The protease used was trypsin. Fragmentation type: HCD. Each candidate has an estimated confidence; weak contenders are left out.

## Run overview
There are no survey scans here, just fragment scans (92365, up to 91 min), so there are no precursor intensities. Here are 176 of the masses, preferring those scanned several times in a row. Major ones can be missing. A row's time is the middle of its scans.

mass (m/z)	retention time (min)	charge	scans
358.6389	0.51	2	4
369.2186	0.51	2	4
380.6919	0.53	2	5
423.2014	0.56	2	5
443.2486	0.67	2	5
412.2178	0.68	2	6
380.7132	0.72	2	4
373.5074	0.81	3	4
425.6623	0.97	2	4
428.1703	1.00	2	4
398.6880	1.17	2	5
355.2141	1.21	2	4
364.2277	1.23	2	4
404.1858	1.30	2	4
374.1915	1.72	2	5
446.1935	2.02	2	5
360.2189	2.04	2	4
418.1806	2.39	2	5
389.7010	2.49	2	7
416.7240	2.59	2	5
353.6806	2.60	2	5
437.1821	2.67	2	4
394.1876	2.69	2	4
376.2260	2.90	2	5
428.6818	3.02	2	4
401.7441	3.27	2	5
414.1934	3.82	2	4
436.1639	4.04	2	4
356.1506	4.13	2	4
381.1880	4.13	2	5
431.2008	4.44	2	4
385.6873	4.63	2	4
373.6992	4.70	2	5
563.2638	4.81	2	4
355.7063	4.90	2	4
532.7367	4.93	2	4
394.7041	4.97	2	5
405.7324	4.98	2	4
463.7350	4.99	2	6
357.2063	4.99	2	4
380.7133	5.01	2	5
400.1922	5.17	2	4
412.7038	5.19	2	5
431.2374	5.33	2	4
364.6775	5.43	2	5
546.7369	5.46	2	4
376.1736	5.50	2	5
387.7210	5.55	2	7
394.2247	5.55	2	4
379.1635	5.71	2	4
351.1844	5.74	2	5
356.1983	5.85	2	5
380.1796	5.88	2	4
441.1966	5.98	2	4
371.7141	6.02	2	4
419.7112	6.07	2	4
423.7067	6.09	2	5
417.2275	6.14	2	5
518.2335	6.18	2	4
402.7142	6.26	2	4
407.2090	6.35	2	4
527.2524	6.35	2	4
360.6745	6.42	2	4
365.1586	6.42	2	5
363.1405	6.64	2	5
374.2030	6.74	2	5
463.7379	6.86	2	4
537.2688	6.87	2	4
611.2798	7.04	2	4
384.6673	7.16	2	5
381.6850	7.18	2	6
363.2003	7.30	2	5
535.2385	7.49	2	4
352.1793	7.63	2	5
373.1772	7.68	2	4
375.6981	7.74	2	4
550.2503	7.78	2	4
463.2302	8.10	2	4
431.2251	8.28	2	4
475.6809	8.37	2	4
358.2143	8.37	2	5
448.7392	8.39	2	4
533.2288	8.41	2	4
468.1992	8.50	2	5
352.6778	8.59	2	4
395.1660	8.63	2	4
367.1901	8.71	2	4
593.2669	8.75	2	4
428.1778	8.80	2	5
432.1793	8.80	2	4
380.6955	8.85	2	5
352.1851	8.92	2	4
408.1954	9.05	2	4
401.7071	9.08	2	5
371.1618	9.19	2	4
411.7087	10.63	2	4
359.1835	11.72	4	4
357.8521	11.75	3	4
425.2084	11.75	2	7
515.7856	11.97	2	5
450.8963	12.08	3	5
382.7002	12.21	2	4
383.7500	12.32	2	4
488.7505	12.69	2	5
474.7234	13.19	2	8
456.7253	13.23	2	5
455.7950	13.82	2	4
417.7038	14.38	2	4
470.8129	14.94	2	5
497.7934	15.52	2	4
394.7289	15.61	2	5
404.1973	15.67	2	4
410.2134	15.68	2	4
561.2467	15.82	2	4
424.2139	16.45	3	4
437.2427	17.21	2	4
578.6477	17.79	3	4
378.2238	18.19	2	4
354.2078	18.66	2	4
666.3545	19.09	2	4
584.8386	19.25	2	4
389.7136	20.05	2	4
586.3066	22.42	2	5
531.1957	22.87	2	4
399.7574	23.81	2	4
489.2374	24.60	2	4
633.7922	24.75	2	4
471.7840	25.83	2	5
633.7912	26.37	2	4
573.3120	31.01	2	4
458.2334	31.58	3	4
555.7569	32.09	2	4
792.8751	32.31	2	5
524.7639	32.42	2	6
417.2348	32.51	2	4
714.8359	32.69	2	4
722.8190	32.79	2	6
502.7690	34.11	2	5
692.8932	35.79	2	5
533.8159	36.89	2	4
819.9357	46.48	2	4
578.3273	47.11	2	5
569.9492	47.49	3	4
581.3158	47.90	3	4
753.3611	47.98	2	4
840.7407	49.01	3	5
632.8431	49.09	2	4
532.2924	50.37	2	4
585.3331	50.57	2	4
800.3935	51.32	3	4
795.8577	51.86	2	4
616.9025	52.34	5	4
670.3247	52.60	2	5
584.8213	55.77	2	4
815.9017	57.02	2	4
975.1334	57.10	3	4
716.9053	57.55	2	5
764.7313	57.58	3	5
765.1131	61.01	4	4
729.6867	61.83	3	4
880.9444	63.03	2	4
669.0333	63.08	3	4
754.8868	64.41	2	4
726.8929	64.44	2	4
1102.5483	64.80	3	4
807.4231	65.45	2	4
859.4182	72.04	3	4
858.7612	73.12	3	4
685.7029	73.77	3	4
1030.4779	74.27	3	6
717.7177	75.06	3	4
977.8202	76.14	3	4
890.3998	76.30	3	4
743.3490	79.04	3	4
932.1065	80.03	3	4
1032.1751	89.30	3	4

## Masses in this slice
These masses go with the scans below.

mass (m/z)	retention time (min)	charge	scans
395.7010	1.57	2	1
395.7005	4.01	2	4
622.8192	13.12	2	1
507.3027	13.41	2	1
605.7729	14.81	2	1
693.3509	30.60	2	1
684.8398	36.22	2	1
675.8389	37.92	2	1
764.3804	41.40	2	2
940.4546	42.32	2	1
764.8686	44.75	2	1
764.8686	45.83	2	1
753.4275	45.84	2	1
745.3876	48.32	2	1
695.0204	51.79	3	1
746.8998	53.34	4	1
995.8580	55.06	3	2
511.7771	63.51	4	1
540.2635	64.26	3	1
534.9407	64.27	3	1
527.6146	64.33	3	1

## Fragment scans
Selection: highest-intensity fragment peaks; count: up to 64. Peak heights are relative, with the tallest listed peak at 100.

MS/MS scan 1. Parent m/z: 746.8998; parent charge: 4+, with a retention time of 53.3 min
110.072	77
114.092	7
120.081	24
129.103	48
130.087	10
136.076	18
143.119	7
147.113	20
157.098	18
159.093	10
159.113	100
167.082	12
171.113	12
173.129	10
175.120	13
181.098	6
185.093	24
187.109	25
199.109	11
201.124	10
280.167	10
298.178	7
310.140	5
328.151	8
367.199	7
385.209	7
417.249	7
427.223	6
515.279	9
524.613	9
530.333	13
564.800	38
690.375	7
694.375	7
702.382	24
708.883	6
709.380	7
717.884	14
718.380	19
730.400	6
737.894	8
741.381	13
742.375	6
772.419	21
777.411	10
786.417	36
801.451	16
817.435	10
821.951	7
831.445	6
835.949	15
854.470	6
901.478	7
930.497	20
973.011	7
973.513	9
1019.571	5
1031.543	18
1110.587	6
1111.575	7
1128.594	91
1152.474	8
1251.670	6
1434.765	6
Labelled peaks: {"y1": 147.11, "y4": 417.25, "y5": 530.33, "y7": 702.38, "y8": 801.45, "y9": 930.50, "y10": 1031.54, "y11": 1128.59, "y11^2+": 564.80, "y18^2+": 973.01, "b2": 187.11, "y1-18": 129.10, "y1-17": 130.09, "y11-18": 1110.59, "y11-17": 1111.58, "a2": 159.11, "internal-VG": 157.10, "internal-PS-18": 167.08, "internal-PT-28": 171.11, "internal-SL-28": 173.13, "internal-PT-18": 181.10, "internal-PS": 185.09, "internal-PT": 199.11, "internal-SL": 201.12, "internal-PSL-18": 280.17, "internal-PSL": 298.18, "internal-EPT-18": 310.14, "internal-EPT": 328.15, "internal-PSLS": 385.21, "internal-VPTE": 427.22, "immonium H": 110.07, "y18^2+ iso1": 973.51}
Proposed sequence: SVPSLSLQDIPREPTHVPTEVGDINGVK - fairly high

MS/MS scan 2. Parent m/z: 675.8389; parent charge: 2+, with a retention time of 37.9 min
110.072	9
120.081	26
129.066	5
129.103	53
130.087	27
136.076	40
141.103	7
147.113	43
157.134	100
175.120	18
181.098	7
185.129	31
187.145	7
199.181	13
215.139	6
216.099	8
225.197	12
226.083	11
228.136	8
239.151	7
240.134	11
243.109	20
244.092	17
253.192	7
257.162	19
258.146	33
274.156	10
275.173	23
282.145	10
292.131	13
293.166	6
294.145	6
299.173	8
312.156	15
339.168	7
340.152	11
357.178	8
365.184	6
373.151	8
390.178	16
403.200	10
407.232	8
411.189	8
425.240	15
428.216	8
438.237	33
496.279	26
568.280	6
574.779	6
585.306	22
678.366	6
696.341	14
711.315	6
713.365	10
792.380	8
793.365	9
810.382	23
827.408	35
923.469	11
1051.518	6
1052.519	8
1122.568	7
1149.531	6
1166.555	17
Labelled peaks: none made
Proposed sequence: no peptide assigned

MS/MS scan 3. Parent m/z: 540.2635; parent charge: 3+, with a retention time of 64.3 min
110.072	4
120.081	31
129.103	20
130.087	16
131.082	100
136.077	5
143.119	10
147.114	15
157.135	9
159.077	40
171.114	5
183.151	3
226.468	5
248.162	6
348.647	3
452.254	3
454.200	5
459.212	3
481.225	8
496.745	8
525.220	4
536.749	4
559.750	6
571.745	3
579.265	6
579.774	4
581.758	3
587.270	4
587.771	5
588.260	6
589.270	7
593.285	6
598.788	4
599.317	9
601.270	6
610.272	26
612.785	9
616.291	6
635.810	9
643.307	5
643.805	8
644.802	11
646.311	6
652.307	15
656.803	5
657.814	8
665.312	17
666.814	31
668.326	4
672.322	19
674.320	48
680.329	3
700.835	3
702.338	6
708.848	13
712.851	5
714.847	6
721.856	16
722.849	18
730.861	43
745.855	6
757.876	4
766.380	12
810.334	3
Labelled peaks: {"y1": 147.11, "y2": 248.16, "y4": 452.25, "y5": 599.32, "y11^2+": 589.27, "y13^2+": 674.32, "y14^2+": 730.86, "y15^2+": 766.38, "b2": 159.08, "b9": 810.33, "y1-18": 129.10, "y1-17": 130.09, "y10-18^2+": 536.75, "y13-18^2+": 665.31, "y14-18^2+": 721.86, "a2": 131.08, "internal-LG-28": 143.12, "internal-LG": 171.11, "immonium F": 120.08}
Proposed sequence: SALGLSEGGPLFGFTK with a calcium ion in place of two protons (+37.947 Da) (unlocalised) - fairly high

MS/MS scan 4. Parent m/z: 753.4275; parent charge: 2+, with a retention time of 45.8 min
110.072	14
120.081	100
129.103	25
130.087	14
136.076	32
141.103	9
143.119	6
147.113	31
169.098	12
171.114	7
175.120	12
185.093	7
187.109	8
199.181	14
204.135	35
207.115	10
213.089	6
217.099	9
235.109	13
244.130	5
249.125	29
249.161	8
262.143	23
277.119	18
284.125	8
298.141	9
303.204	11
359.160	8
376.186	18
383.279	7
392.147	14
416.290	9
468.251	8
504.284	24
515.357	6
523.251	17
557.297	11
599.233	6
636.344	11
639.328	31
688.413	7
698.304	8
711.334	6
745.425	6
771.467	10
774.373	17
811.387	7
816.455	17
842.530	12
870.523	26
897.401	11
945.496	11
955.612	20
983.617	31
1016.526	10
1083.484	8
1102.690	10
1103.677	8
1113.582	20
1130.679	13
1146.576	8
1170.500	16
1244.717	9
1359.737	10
Labelled peaks: {"y1": 147.11, "y2": 262.14, "y3": 376.19, "y4": 523.25, "y5": 636.34, "b3": 383.28, "b7": 771.47, "b8": 870.52, "b9": 983.62, "b10": 1130.68, "b11": 1244.72, "b12": 1359.74, "y1-18": 129.10, "y1-17": 130.09, "y2-18": 244.13, "y3-17": 359.16, "a2": 199.18, "a8": 842.53, "a9": 955.61, "a10": 1102.69, "immonium F": 120.08}
Proposed sequence: ILRPSGFVIFNDK - high
Probable co-eluting peptide: FSVSGEGEGDATYGK (2+, m/z 752.33): y2 204.14, b2 235.11, y4 468.25, y7 711.33, y9 897.40, y12 1170.50

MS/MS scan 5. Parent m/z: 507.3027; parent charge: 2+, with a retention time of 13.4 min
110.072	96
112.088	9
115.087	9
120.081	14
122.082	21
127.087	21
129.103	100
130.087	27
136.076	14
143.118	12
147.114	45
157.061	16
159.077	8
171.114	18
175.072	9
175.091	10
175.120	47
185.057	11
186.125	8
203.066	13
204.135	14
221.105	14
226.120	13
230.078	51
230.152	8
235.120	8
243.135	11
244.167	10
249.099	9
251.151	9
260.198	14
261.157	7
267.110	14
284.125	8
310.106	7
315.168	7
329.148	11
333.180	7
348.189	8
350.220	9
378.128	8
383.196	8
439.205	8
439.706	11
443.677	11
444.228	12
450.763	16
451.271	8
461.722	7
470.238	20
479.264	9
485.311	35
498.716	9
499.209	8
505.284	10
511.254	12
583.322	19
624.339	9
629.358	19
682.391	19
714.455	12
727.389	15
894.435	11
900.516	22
Labelled peaks: {"y1": 147.11, "y2": 260.20, "y4": 485.31, "y6": 714.46, "y8": 900.52, "y8^2+": 450.76, "b2": 171.11, "y1-18": 129.10, "y1-17": 130.09, "b4-18": 383.20, "a2": 143.12}
Proposed sequence: LGETKPQLK - high

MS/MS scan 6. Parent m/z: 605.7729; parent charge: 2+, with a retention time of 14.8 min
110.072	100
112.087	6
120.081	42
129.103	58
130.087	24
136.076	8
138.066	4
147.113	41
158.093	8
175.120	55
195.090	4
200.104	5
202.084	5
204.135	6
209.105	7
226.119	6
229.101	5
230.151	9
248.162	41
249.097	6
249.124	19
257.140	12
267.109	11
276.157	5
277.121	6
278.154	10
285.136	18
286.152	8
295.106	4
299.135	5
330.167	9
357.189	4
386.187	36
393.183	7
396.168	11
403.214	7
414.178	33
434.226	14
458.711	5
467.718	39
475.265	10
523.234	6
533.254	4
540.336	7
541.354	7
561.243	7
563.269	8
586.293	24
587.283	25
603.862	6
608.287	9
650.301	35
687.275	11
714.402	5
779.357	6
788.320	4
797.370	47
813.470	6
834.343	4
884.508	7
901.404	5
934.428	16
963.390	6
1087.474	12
Labelled peaks: {"y1": 147.11, "y2": 248.16, "y4": 434.23, "y5": 563.27, "y6": 650.30, "y7": 797.37, "y8": 934.43, "y8^2+": 467.72, "b2": 277.12, "b3": 414.18, "b4": 561.24, "b7": 834.34, "b8": 963.39, "y1-18": 129.10, "y1-17": 130.09, "y2-18": 230.15, "y7-18": 779.36, "y8-18^2+": 458.71, "y9-18^2+": 523.23, "b3-18": 396.17, "a2": 249.12, "a3": 386.19, "a4": 533.25, "internal-EH-18": 249.10, "internal-HF-28": 257.14, "internal-EH": 267.11, "internal-HF": 285.14, "immonium H": 110.07, "immonium F": 120.08}
Proposed sequence: FEHFSEGETK - high

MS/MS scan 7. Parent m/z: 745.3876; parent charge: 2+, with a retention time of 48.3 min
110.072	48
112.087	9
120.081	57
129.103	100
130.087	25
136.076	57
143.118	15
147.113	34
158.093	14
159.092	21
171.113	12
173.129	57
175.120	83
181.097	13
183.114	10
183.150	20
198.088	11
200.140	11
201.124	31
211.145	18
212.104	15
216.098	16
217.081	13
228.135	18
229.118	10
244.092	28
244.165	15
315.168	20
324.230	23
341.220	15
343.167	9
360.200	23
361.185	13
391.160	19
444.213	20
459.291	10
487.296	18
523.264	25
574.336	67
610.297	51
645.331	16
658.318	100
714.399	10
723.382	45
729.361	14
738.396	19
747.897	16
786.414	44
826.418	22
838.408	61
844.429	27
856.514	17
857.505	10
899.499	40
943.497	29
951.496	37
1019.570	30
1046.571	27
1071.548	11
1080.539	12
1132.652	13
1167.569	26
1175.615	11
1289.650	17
Labelled peaks: {"y1": 175.12, "y3": 361.19, "y6": 658.32, "y7": 786.41, "y8": 899.50, "y9": 1046.57, "y10": 1175.62, "y11": 1289.65, "y11^2+": 645.33, "b2": 201.12, "b3": 315.17, "b4": 444.21, "y1-17": 158.09, "b2-18": 183.11, "a2": 173.13, "internal-NEF": 391.16, "immonium R-17": 112.09, "immonium F": 120.08}
Proposed sequence: SINEFLKPAEGER - high

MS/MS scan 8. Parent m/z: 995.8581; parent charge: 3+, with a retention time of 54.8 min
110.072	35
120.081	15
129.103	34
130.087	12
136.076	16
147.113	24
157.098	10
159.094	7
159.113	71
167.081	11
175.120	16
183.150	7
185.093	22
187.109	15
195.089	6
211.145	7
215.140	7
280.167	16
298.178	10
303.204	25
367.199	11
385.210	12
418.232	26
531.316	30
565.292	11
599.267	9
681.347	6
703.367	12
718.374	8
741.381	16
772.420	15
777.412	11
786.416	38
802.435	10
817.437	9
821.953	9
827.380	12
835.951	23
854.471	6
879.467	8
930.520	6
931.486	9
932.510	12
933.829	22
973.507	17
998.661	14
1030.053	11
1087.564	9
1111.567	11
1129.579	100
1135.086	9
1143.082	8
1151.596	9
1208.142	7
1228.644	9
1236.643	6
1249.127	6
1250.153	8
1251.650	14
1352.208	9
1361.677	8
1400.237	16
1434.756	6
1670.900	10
Against scan 1, this peptide measures about 0.98 Da heavier. Recurring here: scan 1's b2 and y1. Shifted by that mass: scan 1's y4 to 418.23, y5 to 531.32, y7 to 703.37, y8 to 802.44, y9 to 931.49.
Labelled peaks: {"y1": 147.11, "y3": 303.20, "y4": 418.23, "y5": 531.32, "y7": 703.37, "y8": 802.44, "y9": 931.49, "y11": 1129.58, "y11^2+": 565.29, "y12": 1228.64, "y18^2+": 973.51, "y19^2+": 1030.05, "y20^2+": 1087.56, "y21^2+": 1151.60, "y22^2+": 1208.14, "y23^2+": 1251.65, "y26^2+": 1400.24, "y26^3+": 933.83, "b2": 187.11, "b16^2+": 879.47, "y1-18": 129.10, "y1-17": 130.09, "y11-18": 1111.57, "y21-17^2+": 1143.08, "a2": 159.11, "internal-VG": 157.10, "internal-PS-18": 167.08, "internal-IP-28": 183.15, "internal-PS": 185.09, "internal-IP": 211.15, "internal-PSL-18": 280.17, "internal-PSL": 298.18, "internal-PSLS": 385.21, "internal-PTEVGD": 599.27, "immonium H": 110.07}
Proposed sequence: SVPSLSLQDIPREPTHVPTEVGDIN(deam)GVK - high

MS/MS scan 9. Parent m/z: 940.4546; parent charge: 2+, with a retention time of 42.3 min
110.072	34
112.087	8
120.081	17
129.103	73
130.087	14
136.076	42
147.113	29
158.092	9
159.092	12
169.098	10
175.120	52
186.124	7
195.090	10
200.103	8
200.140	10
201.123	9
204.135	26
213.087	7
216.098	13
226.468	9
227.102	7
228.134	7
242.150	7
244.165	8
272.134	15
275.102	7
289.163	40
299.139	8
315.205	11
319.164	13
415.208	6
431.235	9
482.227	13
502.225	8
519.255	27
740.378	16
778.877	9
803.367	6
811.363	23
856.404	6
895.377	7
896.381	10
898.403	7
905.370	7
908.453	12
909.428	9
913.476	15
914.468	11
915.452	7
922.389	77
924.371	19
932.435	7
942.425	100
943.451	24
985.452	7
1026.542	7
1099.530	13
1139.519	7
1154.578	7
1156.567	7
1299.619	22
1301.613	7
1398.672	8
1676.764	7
Labelled peaks: {"y1": 147.11, "y2": 204.14, "y3": 319.16, "y4": 482.23, "b2": 216.10, "b8": 943.45, "b11": 1299.62, "b14": 1676.76, "y1-18": 129.10, "y1-17": 130.09, "y2-18": 186.12, "a8": 915.45, "immonium R-17": 112.09, "immonium Y": 136.08}
Proposed sequence: TNVEDRLDQLDVYDGK - fairly high

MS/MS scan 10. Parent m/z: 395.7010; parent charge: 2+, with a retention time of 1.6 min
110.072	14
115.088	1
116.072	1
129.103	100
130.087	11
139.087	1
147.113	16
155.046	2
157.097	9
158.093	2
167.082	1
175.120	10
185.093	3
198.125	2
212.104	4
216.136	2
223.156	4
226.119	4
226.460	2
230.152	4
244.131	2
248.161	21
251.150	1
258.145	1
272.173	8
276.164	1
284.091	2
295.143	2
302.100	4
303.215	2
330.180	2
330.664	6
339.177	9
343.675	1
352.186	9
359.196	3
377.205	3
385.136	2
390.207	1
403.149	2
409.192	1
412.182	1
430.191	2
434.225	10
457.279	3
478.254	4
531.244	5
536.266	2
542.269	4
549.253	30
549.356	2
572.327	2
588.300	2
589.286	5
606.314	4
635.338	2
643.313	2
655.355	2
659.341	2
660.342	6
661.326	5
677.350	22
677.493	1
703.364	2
Labelled peaks: {"y1": 147.11, "y2": 248.16, "y3": 377.21, "y4": 478.25, "y5": 606.31, "y6": 703.36, "y6^2+": 352.19, "b2": 185.09, "y1-18": 129.10, "y1-17": 130.09, "y2-18": 230.15, "y3-18": 359.20, "y5-18": 588.30, "y5-17": 589.29, "y6-17^2+": 343.68, "b2-18": 167.08, "b3-18": 295.14, "a2": 157.10}
Proposed sequence: SPQTETK - high

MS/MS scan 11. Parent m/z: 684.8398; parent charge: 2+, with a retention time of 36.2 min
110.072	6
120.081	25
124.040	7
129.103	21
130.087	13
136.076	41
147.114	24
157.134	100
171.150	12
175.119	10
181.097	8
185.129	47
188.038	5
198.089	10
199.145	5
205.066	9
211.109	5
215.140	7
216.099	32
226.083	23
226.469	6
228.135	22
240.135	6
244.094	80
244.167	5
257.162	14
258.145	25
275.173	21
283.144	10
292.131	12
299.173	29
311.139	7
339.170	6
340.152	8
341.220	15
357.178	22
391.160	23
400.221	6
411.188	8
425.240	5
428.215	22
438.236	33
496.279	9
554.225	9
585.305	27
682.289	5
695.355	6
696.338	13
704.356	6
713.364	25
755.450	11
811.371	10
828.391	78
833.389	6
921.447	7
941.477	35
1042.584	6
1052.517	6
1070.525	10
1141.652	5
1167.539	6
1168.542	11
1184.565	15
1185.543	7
Labelled peaks: {"y1": 147.11, "y2": 275.17, "y3": 438.24, "y4": 585.31, "y5": 713.36, "y6": 828.39, "y7": 941.48, "y8": 1070.53, "y9": 1184.57, "b2": 185.13, "b3": 299.17, "b4": 428.22, "y1-18": 129.10, "y1-17": 130.09, "y2-18": 257.16, "y2-17": 258.15, "y5-17": 696.34, "y6-17": 811.37, "y8-18": 1052.52, "y9-17": 1167.54, "b4-17": 411.19, "a2": 157.13, "a4": 400.22, "internal-NE-28": 216.10, "internal-NE-18": 226.08, "internal-LN": 228.14, "internal-NE": 244.09, "internal-FY-28": 283.14, "internal-YQ": 292.13, "internal-FY": 311.14, "internal-LNE-18": 339.17, "internal-LNE": 357.18, "internal-N(deam)QF": 391.16, "internal-N(deam)QFY": 554.23, "immonium F": 120.08, "immonium Y": 136.08}
Proposed sequence: ALNEIN(deam)QFYQK - high

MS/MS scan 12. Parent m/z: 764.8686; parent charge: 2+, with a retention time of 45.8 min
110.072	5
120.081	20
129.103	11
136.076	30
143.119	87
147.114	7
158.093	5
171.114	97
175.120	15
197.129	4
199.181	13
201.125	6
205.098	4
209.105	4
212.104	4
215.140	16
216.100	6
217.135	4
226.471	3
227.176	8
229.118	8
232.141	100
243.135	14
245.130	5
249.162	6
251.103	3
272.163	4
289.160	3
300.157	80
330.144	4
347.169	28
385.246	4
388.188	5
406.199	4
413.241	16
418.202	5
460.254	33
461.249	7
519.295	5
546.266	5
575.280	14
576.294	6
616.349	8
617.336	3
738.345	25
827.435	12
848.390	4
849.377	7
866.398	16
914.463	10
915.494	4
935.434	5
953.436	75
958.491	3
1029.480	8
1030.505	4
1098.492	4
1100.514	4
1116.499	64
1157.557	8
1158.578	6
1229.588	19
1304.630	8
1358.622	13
Labelled peaks: {"y1": 175.12, "y2": 232.14, "y3": 347.17, "y4": 460.25, "y5": 575.28, "y6": 738.35, "y7": 866.40, "y8": 953.44, "y9": 1116.50, "y10": 1229.59, "y11": 1358.62, "b2": 171.11, "b3": 300.16, "b4": 413.24, "y1-17": 158.09, "y3-17": 330.14, "y7-18": 848.39, "y7-17": 849.38, "y8-18": 935.43, "y9-18": 1098.49, "a2": 143.12, "a3": 272.16, "a4": 385.25, "internal-VE-28": 201.13, "internal-EL-28": 215.14, "internal-SQ": 216.10, "internal-VE": 229.12, "internal-EL": 243.14, "internal-YS": 251.10, "internal-ELY-18": 388.19, "internal-ELY": 406.20, "immonium Y": 136.08}
Proposed sequence: AVELYSQYDLN(deam)GR - high

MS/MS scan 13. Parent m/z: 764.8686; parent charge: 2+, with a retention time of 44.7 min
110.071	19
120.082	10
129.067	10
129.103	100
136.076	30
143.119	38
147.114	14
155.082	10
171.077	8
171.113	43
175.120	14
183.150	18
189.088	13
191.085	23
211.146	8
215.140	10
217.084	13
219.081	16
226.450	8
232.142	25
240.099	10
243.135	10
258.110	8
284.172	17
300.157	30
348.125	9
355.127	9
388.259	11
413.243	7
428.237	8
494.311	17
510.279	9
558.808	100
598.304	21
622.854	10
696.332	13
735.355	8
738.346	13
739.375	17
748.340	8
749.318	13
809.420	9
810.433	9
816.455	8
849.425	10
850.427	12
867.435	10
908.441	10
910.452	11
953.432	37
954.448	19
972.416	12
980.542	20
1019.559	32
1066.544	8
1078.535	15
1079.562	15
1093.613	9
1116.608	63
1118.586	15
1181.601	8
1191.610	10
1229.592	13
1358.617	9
The same precursor as scan 12. The peaks in common include that scan's b3, b4, y1, y2, y6, y8, y10 and y11.
Labelled peaks: {"y1": 175.12, "y2": 232.14, "y6": 738.35, "y8": 953.43, "y10": 1229.59, "y11": 1358.62, "b2": 171.11, "b3": 300.16, "b4": 413.24, "b8": 954.45, "a2": 143.12, "immonium Y": 136.08}
Proposed sequence: AVELYSQYDLN(deam)GR - fairly high

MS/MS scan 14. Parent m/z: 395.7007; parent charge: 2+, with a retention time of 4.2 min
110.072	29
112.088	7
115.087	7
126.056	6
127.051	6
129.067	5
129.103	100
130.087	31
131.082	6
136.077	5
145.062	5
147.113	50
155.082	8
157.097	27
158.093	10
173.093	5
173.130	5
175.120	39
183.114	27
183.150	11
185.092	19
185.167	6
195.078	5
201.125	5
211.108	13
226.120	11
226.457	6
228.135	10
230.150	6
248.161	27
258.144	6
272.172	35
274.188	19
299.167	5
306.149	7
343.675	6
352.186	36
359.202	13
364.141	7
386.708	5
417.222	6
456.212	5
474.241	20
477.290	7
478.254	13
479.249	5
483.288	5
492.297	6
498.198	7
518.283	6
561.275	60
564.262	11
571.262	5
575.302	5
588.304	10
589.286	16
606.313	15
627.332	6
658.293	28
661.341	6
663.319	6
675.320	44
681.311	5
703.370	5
Same precursor as scan 10, but 3 min later. The peaks in common include scan 10's b2, y1, y2, y4, y5, y6 and y6^2+.
Labelled peaks: {"y1": 147.11, "y2": 248.16, "y4": 478.25, "y5": 606.31, "y6": 703.37, "y6^2+": 352.19, "b2": 185.09, "y1-18": 129.10, "y1-17": 130.09, "y2-18": 230.15, "y5-18": 588.30, "y5-17": 589.29, "y6-17^2+": 343.68, "a2": 157.10, "internal-PQTE": 456.21}
Proposed sequence: SPQTETK - fairly high

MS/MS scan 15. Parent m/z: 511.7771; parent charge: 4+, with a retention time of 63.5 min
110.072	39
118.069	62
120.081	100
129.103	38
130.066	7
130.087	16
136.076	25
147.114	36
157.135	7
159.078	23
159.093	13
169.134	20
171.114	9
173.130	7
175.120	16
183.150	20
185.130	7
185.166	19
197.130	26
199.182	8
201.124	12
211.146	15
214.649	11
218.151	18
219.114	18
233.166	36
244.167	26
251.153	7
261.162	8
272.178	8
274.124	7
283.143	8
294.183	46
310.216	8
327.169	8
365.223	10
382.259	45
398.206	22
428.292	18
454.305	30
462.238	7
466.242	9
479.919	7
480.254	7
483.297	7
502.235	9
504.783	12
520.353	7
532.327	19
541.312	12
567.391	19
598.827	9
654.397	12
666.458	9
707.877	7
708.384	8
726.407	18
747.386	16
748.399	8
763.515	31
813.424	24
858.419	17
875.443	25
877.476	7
Labelled peaks: {"y1": 147.11, "y2": 218.15, "y4": 428.29, "y4^2+": 214.65, "y9^2+": 466.24, "b8": 877.48, "b13^2+": 707.88, "y1-18": 129.10, "y1-17": 130.09, "y2-17": 201.12, "y8-17": 813.42, "b11-18^2+": 598.83, "a2": 159.08, "immonium H": 110.07, "b13^2+ iso1": 708.38}
Proposed sequence: DADLLHIVHVTAEMAPIAK - fairly high

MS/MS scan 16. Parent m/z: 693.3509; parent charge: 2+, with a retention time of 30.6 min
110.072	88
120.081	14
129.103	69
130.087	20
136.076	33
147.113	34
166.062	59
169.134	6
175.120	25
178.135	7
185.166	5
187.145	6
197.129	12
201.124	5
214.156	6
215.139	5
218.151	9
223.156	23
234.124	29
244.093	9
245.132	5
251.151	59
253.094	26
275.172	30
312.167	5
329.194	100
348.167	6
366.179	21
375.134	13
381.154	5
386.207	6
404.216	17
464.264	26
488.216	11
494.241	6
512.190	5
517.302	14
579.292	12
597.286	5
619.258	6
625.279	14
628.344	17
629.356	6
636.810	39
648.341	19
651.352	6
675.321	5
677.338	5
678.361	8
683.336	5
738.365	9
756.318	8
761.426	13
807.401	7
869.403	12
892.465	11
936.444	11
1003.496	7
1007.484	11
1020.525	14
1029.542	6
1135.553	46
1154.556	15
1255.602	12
Labelled peaks: {"y1": 147.11, "y2": 218.15, "y3": 275.17, "y4": 404.22, "y5": 517.30, "y6": 648.34, "y7": 761.43, "y8": 892.47, "y9": 1020.53, "y10": 1135.55, "y11^2+": 636.81, "b2": 251.15, "b3": 366.18, "b4": 494.24, "b5": 625.28, "b6": 738.37, "b7": 869.40, "y1-18": 129.10, "y1-17": 130.09, "y2-17": 201.12, "y4-18": 386.21, "y9-17": 1003.50, "b3-18": 348.17, "a2": 223.16, "a5": 597.29, "internal-DQ": 244.09, "internal-MI": 245.13, "internal-HD": 253.09, "internal-DQM": 375.13, "internal-HDQ": 381.15, "internal-DQMI": 488.22, "immonium H": 110.07}
Proposed sequence: IHDQMIMLEGAK - high

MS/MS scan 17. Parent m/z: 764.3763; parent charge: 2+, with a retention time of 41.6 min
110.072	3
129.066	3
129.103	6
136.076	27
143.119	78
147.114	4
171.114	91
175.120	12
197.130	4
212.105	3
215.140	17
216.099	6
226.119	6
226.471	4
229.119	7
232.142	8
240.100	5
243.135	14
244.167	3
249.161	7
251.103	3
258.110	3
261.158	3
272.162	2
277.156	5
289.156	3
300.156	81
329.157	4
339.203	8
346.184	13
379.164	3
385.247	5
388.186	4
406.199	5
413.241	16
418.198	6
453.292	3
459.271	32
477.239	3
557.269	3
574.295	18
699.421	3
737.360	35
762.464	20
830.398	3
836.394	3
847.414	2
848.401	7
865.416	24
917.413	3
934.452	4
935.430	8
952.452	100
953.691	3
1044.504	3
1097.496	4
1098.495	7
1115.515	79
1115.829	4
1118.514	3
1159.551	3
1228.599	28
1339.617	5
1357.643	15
Compared with scan 12, this peptide measures about 0.98 Da lighter. Recurring here: scan 12's b2, b3, b4, y1 and y2. Shifted by that mass: that scan's y3 to 346.18, y4 to 459.27, y5 to 574.30, y6 to 737.36, y7 to 865.42.
Labelled peaks: {"y1": 175.12, "y2": 232.14, "y3": 346.18, "y4": 459.27, "y5": 574.30, "y6": 737.36, "y7": 865.42, "y8": 952.45, "y9": 1115.52, "y10": 1228.60, "y11": 1357.64, "b2": 171.11, "b3": 300.16, "b4": 413.24, "y3-17": 329.16, "y5-17": 557.27, "y7-18": 847.41, "y8-17": 935.43, "y9-18": 1097.50, "y9-17": 1098.50, "a2": 143.12, "a3": 272.16, "a4": 385.25, "internal-EL-28": 215.14, "internal-SQ": 216.10, "internal-VE": 229.12, "internal-EL": 243.14, "internal-LY-28": 249.16, "internal-YS": 251.10, "internal-LY": 277.16, "internal-YSQ": 379.16, "internal-ELY-18": 388.19, "internal-ELY": 406.20, "immonium Y": 136.08}
Proposed sequence: AVELYSQYDLNGR - high

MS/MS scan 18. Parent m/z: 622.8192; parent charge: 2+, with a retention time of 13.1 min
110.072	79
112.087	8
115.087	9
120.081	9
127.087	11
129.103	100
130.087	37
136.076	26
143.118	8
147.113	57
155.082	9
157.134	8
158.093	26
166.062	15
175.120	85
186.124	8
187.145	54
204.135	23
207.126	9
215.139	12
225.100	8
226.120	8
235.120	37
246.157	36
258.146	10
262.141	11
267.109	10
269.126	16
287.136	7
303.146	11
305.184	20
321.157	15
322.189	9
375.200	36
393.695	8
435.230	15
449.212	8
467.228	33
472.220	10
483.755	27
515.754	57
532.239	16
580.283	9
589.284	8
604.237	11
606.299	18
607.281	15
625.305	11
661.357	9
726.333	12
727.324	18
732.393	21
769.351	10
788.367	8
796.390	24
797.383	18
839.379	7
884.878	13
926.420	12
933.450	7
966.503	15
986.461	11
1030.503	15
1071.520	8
Labelled peaks: {"y1": 147.11, "y2": 204.14, "y3": 305.18, "y8": 796.39, "y9": 933.45, "y9^2+": 467.23, "y10": 1030.50, "y10^2+": 515.75, "b2": 215.14, "y1-18": 129.10, "y1-17": 130.09, "y2-18": 186.12, "y7-64": 661.36, "y8-64": 732.39, "y9-64^2+": 435.23, "y10-64": 966.50, "y10-64^2+": 483.76, "a2": 187.15, "internal-VTG": 258.15, "immonium H": 110.07}
Proposed sequence: TLPHAM(ox)SSVTGK - high

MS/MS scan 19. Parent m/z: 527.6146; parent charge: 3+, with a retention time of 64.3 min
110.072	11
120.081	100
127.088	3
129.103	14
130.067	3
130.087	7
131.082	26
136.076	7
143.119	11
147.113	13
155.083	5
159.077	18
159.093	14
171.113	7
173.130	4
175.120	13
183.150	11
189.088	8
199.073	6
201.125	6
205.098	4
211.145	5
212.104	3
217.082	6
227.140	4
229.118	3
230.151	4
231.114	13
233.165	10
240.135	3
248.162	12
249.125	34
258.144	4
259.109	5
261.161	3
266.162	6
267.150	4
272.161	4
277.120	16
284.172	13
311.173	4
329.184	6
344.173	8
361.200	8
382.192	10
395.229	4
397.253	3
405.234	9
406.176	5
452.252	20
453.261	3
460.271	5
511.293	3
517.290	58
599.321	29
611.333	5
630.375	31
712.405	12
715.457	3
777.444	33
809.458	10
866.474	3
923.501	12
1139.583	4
Relative to scan 3, this peptide measures about 37.95 Da lighter. The peaks in common include that scan's b2, y1, y2, y4 and y5.
Labelled peaks: {"y1": 147.11, "y2": 248.16, "y3": 395.23, "y4": 452.25, "y5": 599.32, "y6": 712.41, "y7": 809.46, "y7^2+": 405.23, "y8": 866.47, "y9": 923.50, "y11": 1139.58, "b2": 159.08, "b3": 272.16, "b4": 329.18, "y1-18": 129.10, "y1-17": 130.09, "y2-18": 230.15, "b4-18": 311.17, "b6-18": 511.29, "a2": 131.08, "internal-GP-28": 127.09, "internal-LG-28": 143.12, "internal-GP": 155.08, "internal-LG": 171.11, "internal-LS-28": 173.13, "internal-PL-28": 183.15, "internal-SE-28": 189.09, "internal-SE-18": 199.07, "internal-LS": 201.13, "internal-FG": 205.10, "internal-PL": 211.15, "internal-GGP": 212.10, "internal-SE": 217.08, "internal-FT-18": 231.11, "internal-LF-28": 233.17, "internal-GLS-18": 240.14, "internal-FT": 249.13, "internal-GLS": 258.14, "internal-LF": 261.16, "immonium F": 120.08}
Proposed sequence: SALGLSEGGPLFGFTK - high

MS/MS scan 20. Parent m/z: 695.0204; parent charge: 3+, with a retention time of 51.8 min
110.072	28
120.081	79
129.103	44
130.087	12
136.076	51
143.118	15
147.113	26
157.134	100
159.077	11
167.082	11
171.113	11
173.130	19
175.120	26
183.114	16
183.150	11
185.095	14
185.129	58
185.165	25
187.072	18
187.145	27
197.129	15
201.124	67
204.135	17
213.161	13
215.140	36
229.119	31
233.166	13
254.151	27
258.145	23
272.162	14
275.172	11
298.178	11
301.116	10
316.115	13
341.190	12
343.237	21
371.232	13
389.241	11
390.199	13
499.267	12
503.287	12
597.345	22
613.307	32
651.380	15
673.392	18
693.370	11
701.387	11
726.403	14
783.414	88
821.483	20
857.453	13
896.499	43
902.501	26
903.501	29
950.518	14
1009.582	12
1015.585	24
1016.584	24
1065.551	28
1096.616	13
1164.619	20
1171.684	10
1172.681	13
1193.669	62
Labelled peaks: {"y1": 147.11, "y2": 204.14, "y5": 499.27, "y6": 613.31, "y8": 783.41, "y9": 896.50, "y10": 1009.58, "y11": 1096.62, "y12": 1193.67, "b2": 185.13, "y1-18": 129.10, "y1-17": 130.09, "a2": 157.13, "internal-LG-28": 143.12, "internal-TG": 159.08, "internal-PS-18": 167.08, "internal-LG": 171.11, "internal-SL-28": 173.13, "internal-SL-18": 183.11, "internal-PS": 185.10, "internal-GE": 187.07, "internal-SL": 201.12, "internal-PSL": 298.18, "internal-ENG": 301.12, "internal-GEE": 316.12, "internal-SLLG": 371.23, "immonium H": 110.07, "immonium F": 120.08}
Proposed sequence: ALENGEEFPSLLGINTGHGK - high

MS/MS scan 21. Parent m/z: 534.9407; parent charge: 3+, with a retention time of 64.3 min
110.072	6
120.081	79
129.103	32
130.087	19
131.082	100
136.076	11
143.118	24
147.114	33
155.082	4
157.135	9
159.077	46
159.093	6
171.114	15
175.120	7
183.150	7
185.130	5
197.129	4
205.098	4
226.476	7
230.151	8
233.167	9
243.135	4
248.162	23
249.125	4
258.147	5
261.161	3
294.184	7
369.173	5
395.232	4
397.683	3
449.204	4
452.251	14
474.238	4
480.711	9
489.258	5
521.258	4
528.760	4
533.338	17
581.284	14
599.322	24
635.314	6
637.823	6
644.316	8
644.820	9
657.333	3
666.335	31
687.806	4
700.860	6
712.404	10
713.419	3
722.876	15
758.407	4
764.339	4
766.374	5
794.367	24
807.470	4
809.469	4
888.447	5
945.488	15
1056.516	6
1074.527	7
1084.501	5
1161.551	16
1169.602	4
Labelled peaks: none made
Proposed sequence: none found

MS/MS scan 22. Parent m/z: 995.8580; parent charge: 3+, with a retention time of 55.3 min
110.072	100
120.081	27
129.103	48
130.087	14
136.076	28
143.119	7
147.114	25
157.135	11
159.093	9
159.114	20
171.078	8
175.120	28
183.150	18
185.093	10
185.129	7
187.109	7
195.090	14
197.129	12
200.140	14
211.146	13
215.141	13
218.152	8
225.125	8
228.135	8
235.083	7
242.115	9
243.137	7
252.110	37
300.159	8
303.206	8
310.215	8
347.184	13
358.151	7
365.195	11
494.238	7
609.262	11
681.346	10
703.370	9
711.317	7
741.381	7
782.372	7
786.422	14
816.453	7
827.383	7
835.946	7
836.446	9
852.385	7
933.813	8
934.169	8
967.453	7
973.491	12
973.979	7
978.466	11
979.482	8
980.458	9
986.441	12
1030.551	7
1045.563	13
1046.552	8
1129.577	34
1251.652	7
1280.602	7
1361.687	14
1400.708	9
Same precursor as scan 8. Recurring here: that scan's b2, y1, y3, y7, y11, y18^2+ and y23^2+.
Labelled peaks: {"y1": 147.11, "y3": 303.21, "y7": 703.37, "y11": 1129.58, "y18^2+": 973.49, "y23^2+": 1251.65, "b2": 187.11, "y1-18": 129.10, "y1-17": 130.09, "b26-18^2+": 1361.69, "a2": 159.11, "immonium H": 110.07}
Proposed sequence: SVPSLSLQDIPREPTHVPTEVGDIN(deam)GVK - medium

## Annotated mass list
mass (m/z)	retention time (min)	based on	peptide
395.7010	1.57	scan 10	SPQTETK
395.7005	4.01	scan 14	SPQTETK
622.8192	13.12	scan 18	TLPHAM(ox)SSVTGK
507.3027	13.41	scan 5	LGETKPQLK
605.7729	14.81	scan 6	FEHFSEGETK
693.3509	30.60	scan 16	IHDQMIMLEGAK
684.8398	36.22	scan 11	ALNEIN(deam)QFYQK
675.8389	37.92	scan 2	no label
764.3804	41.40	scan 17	AVELYSQYDLNGR
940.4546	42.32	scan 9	TNVEDRLDQLDVYDGK
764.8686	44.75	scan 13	AVELYSQYDLN(deam)GR
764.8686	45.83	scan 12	AVELYSQYDLN(deam)GR
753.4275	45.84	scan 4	ILRPSGFVIFNDK
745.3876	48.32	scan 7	SINEFLKPAEGER
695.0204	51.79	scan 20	ALENGEEFPSLLGINTGHGK
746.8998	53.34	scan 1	SVPSLSLQDIPREPTHVPTEVGDINGVK
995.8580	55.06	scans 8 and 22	SVPSLSLQDIPREPTHVPTEVGDIN(deam)GVK
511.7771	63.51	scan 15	DADLLHIVHVTAEMAPIAK
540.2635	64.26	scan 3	SALGLSEGGPLFGFTK with a calcium ion in place of two protons (+37.947 Da); the site is not settled
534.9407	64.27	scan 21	no label
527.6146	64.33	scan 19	SALGLSEGGPLFGFTK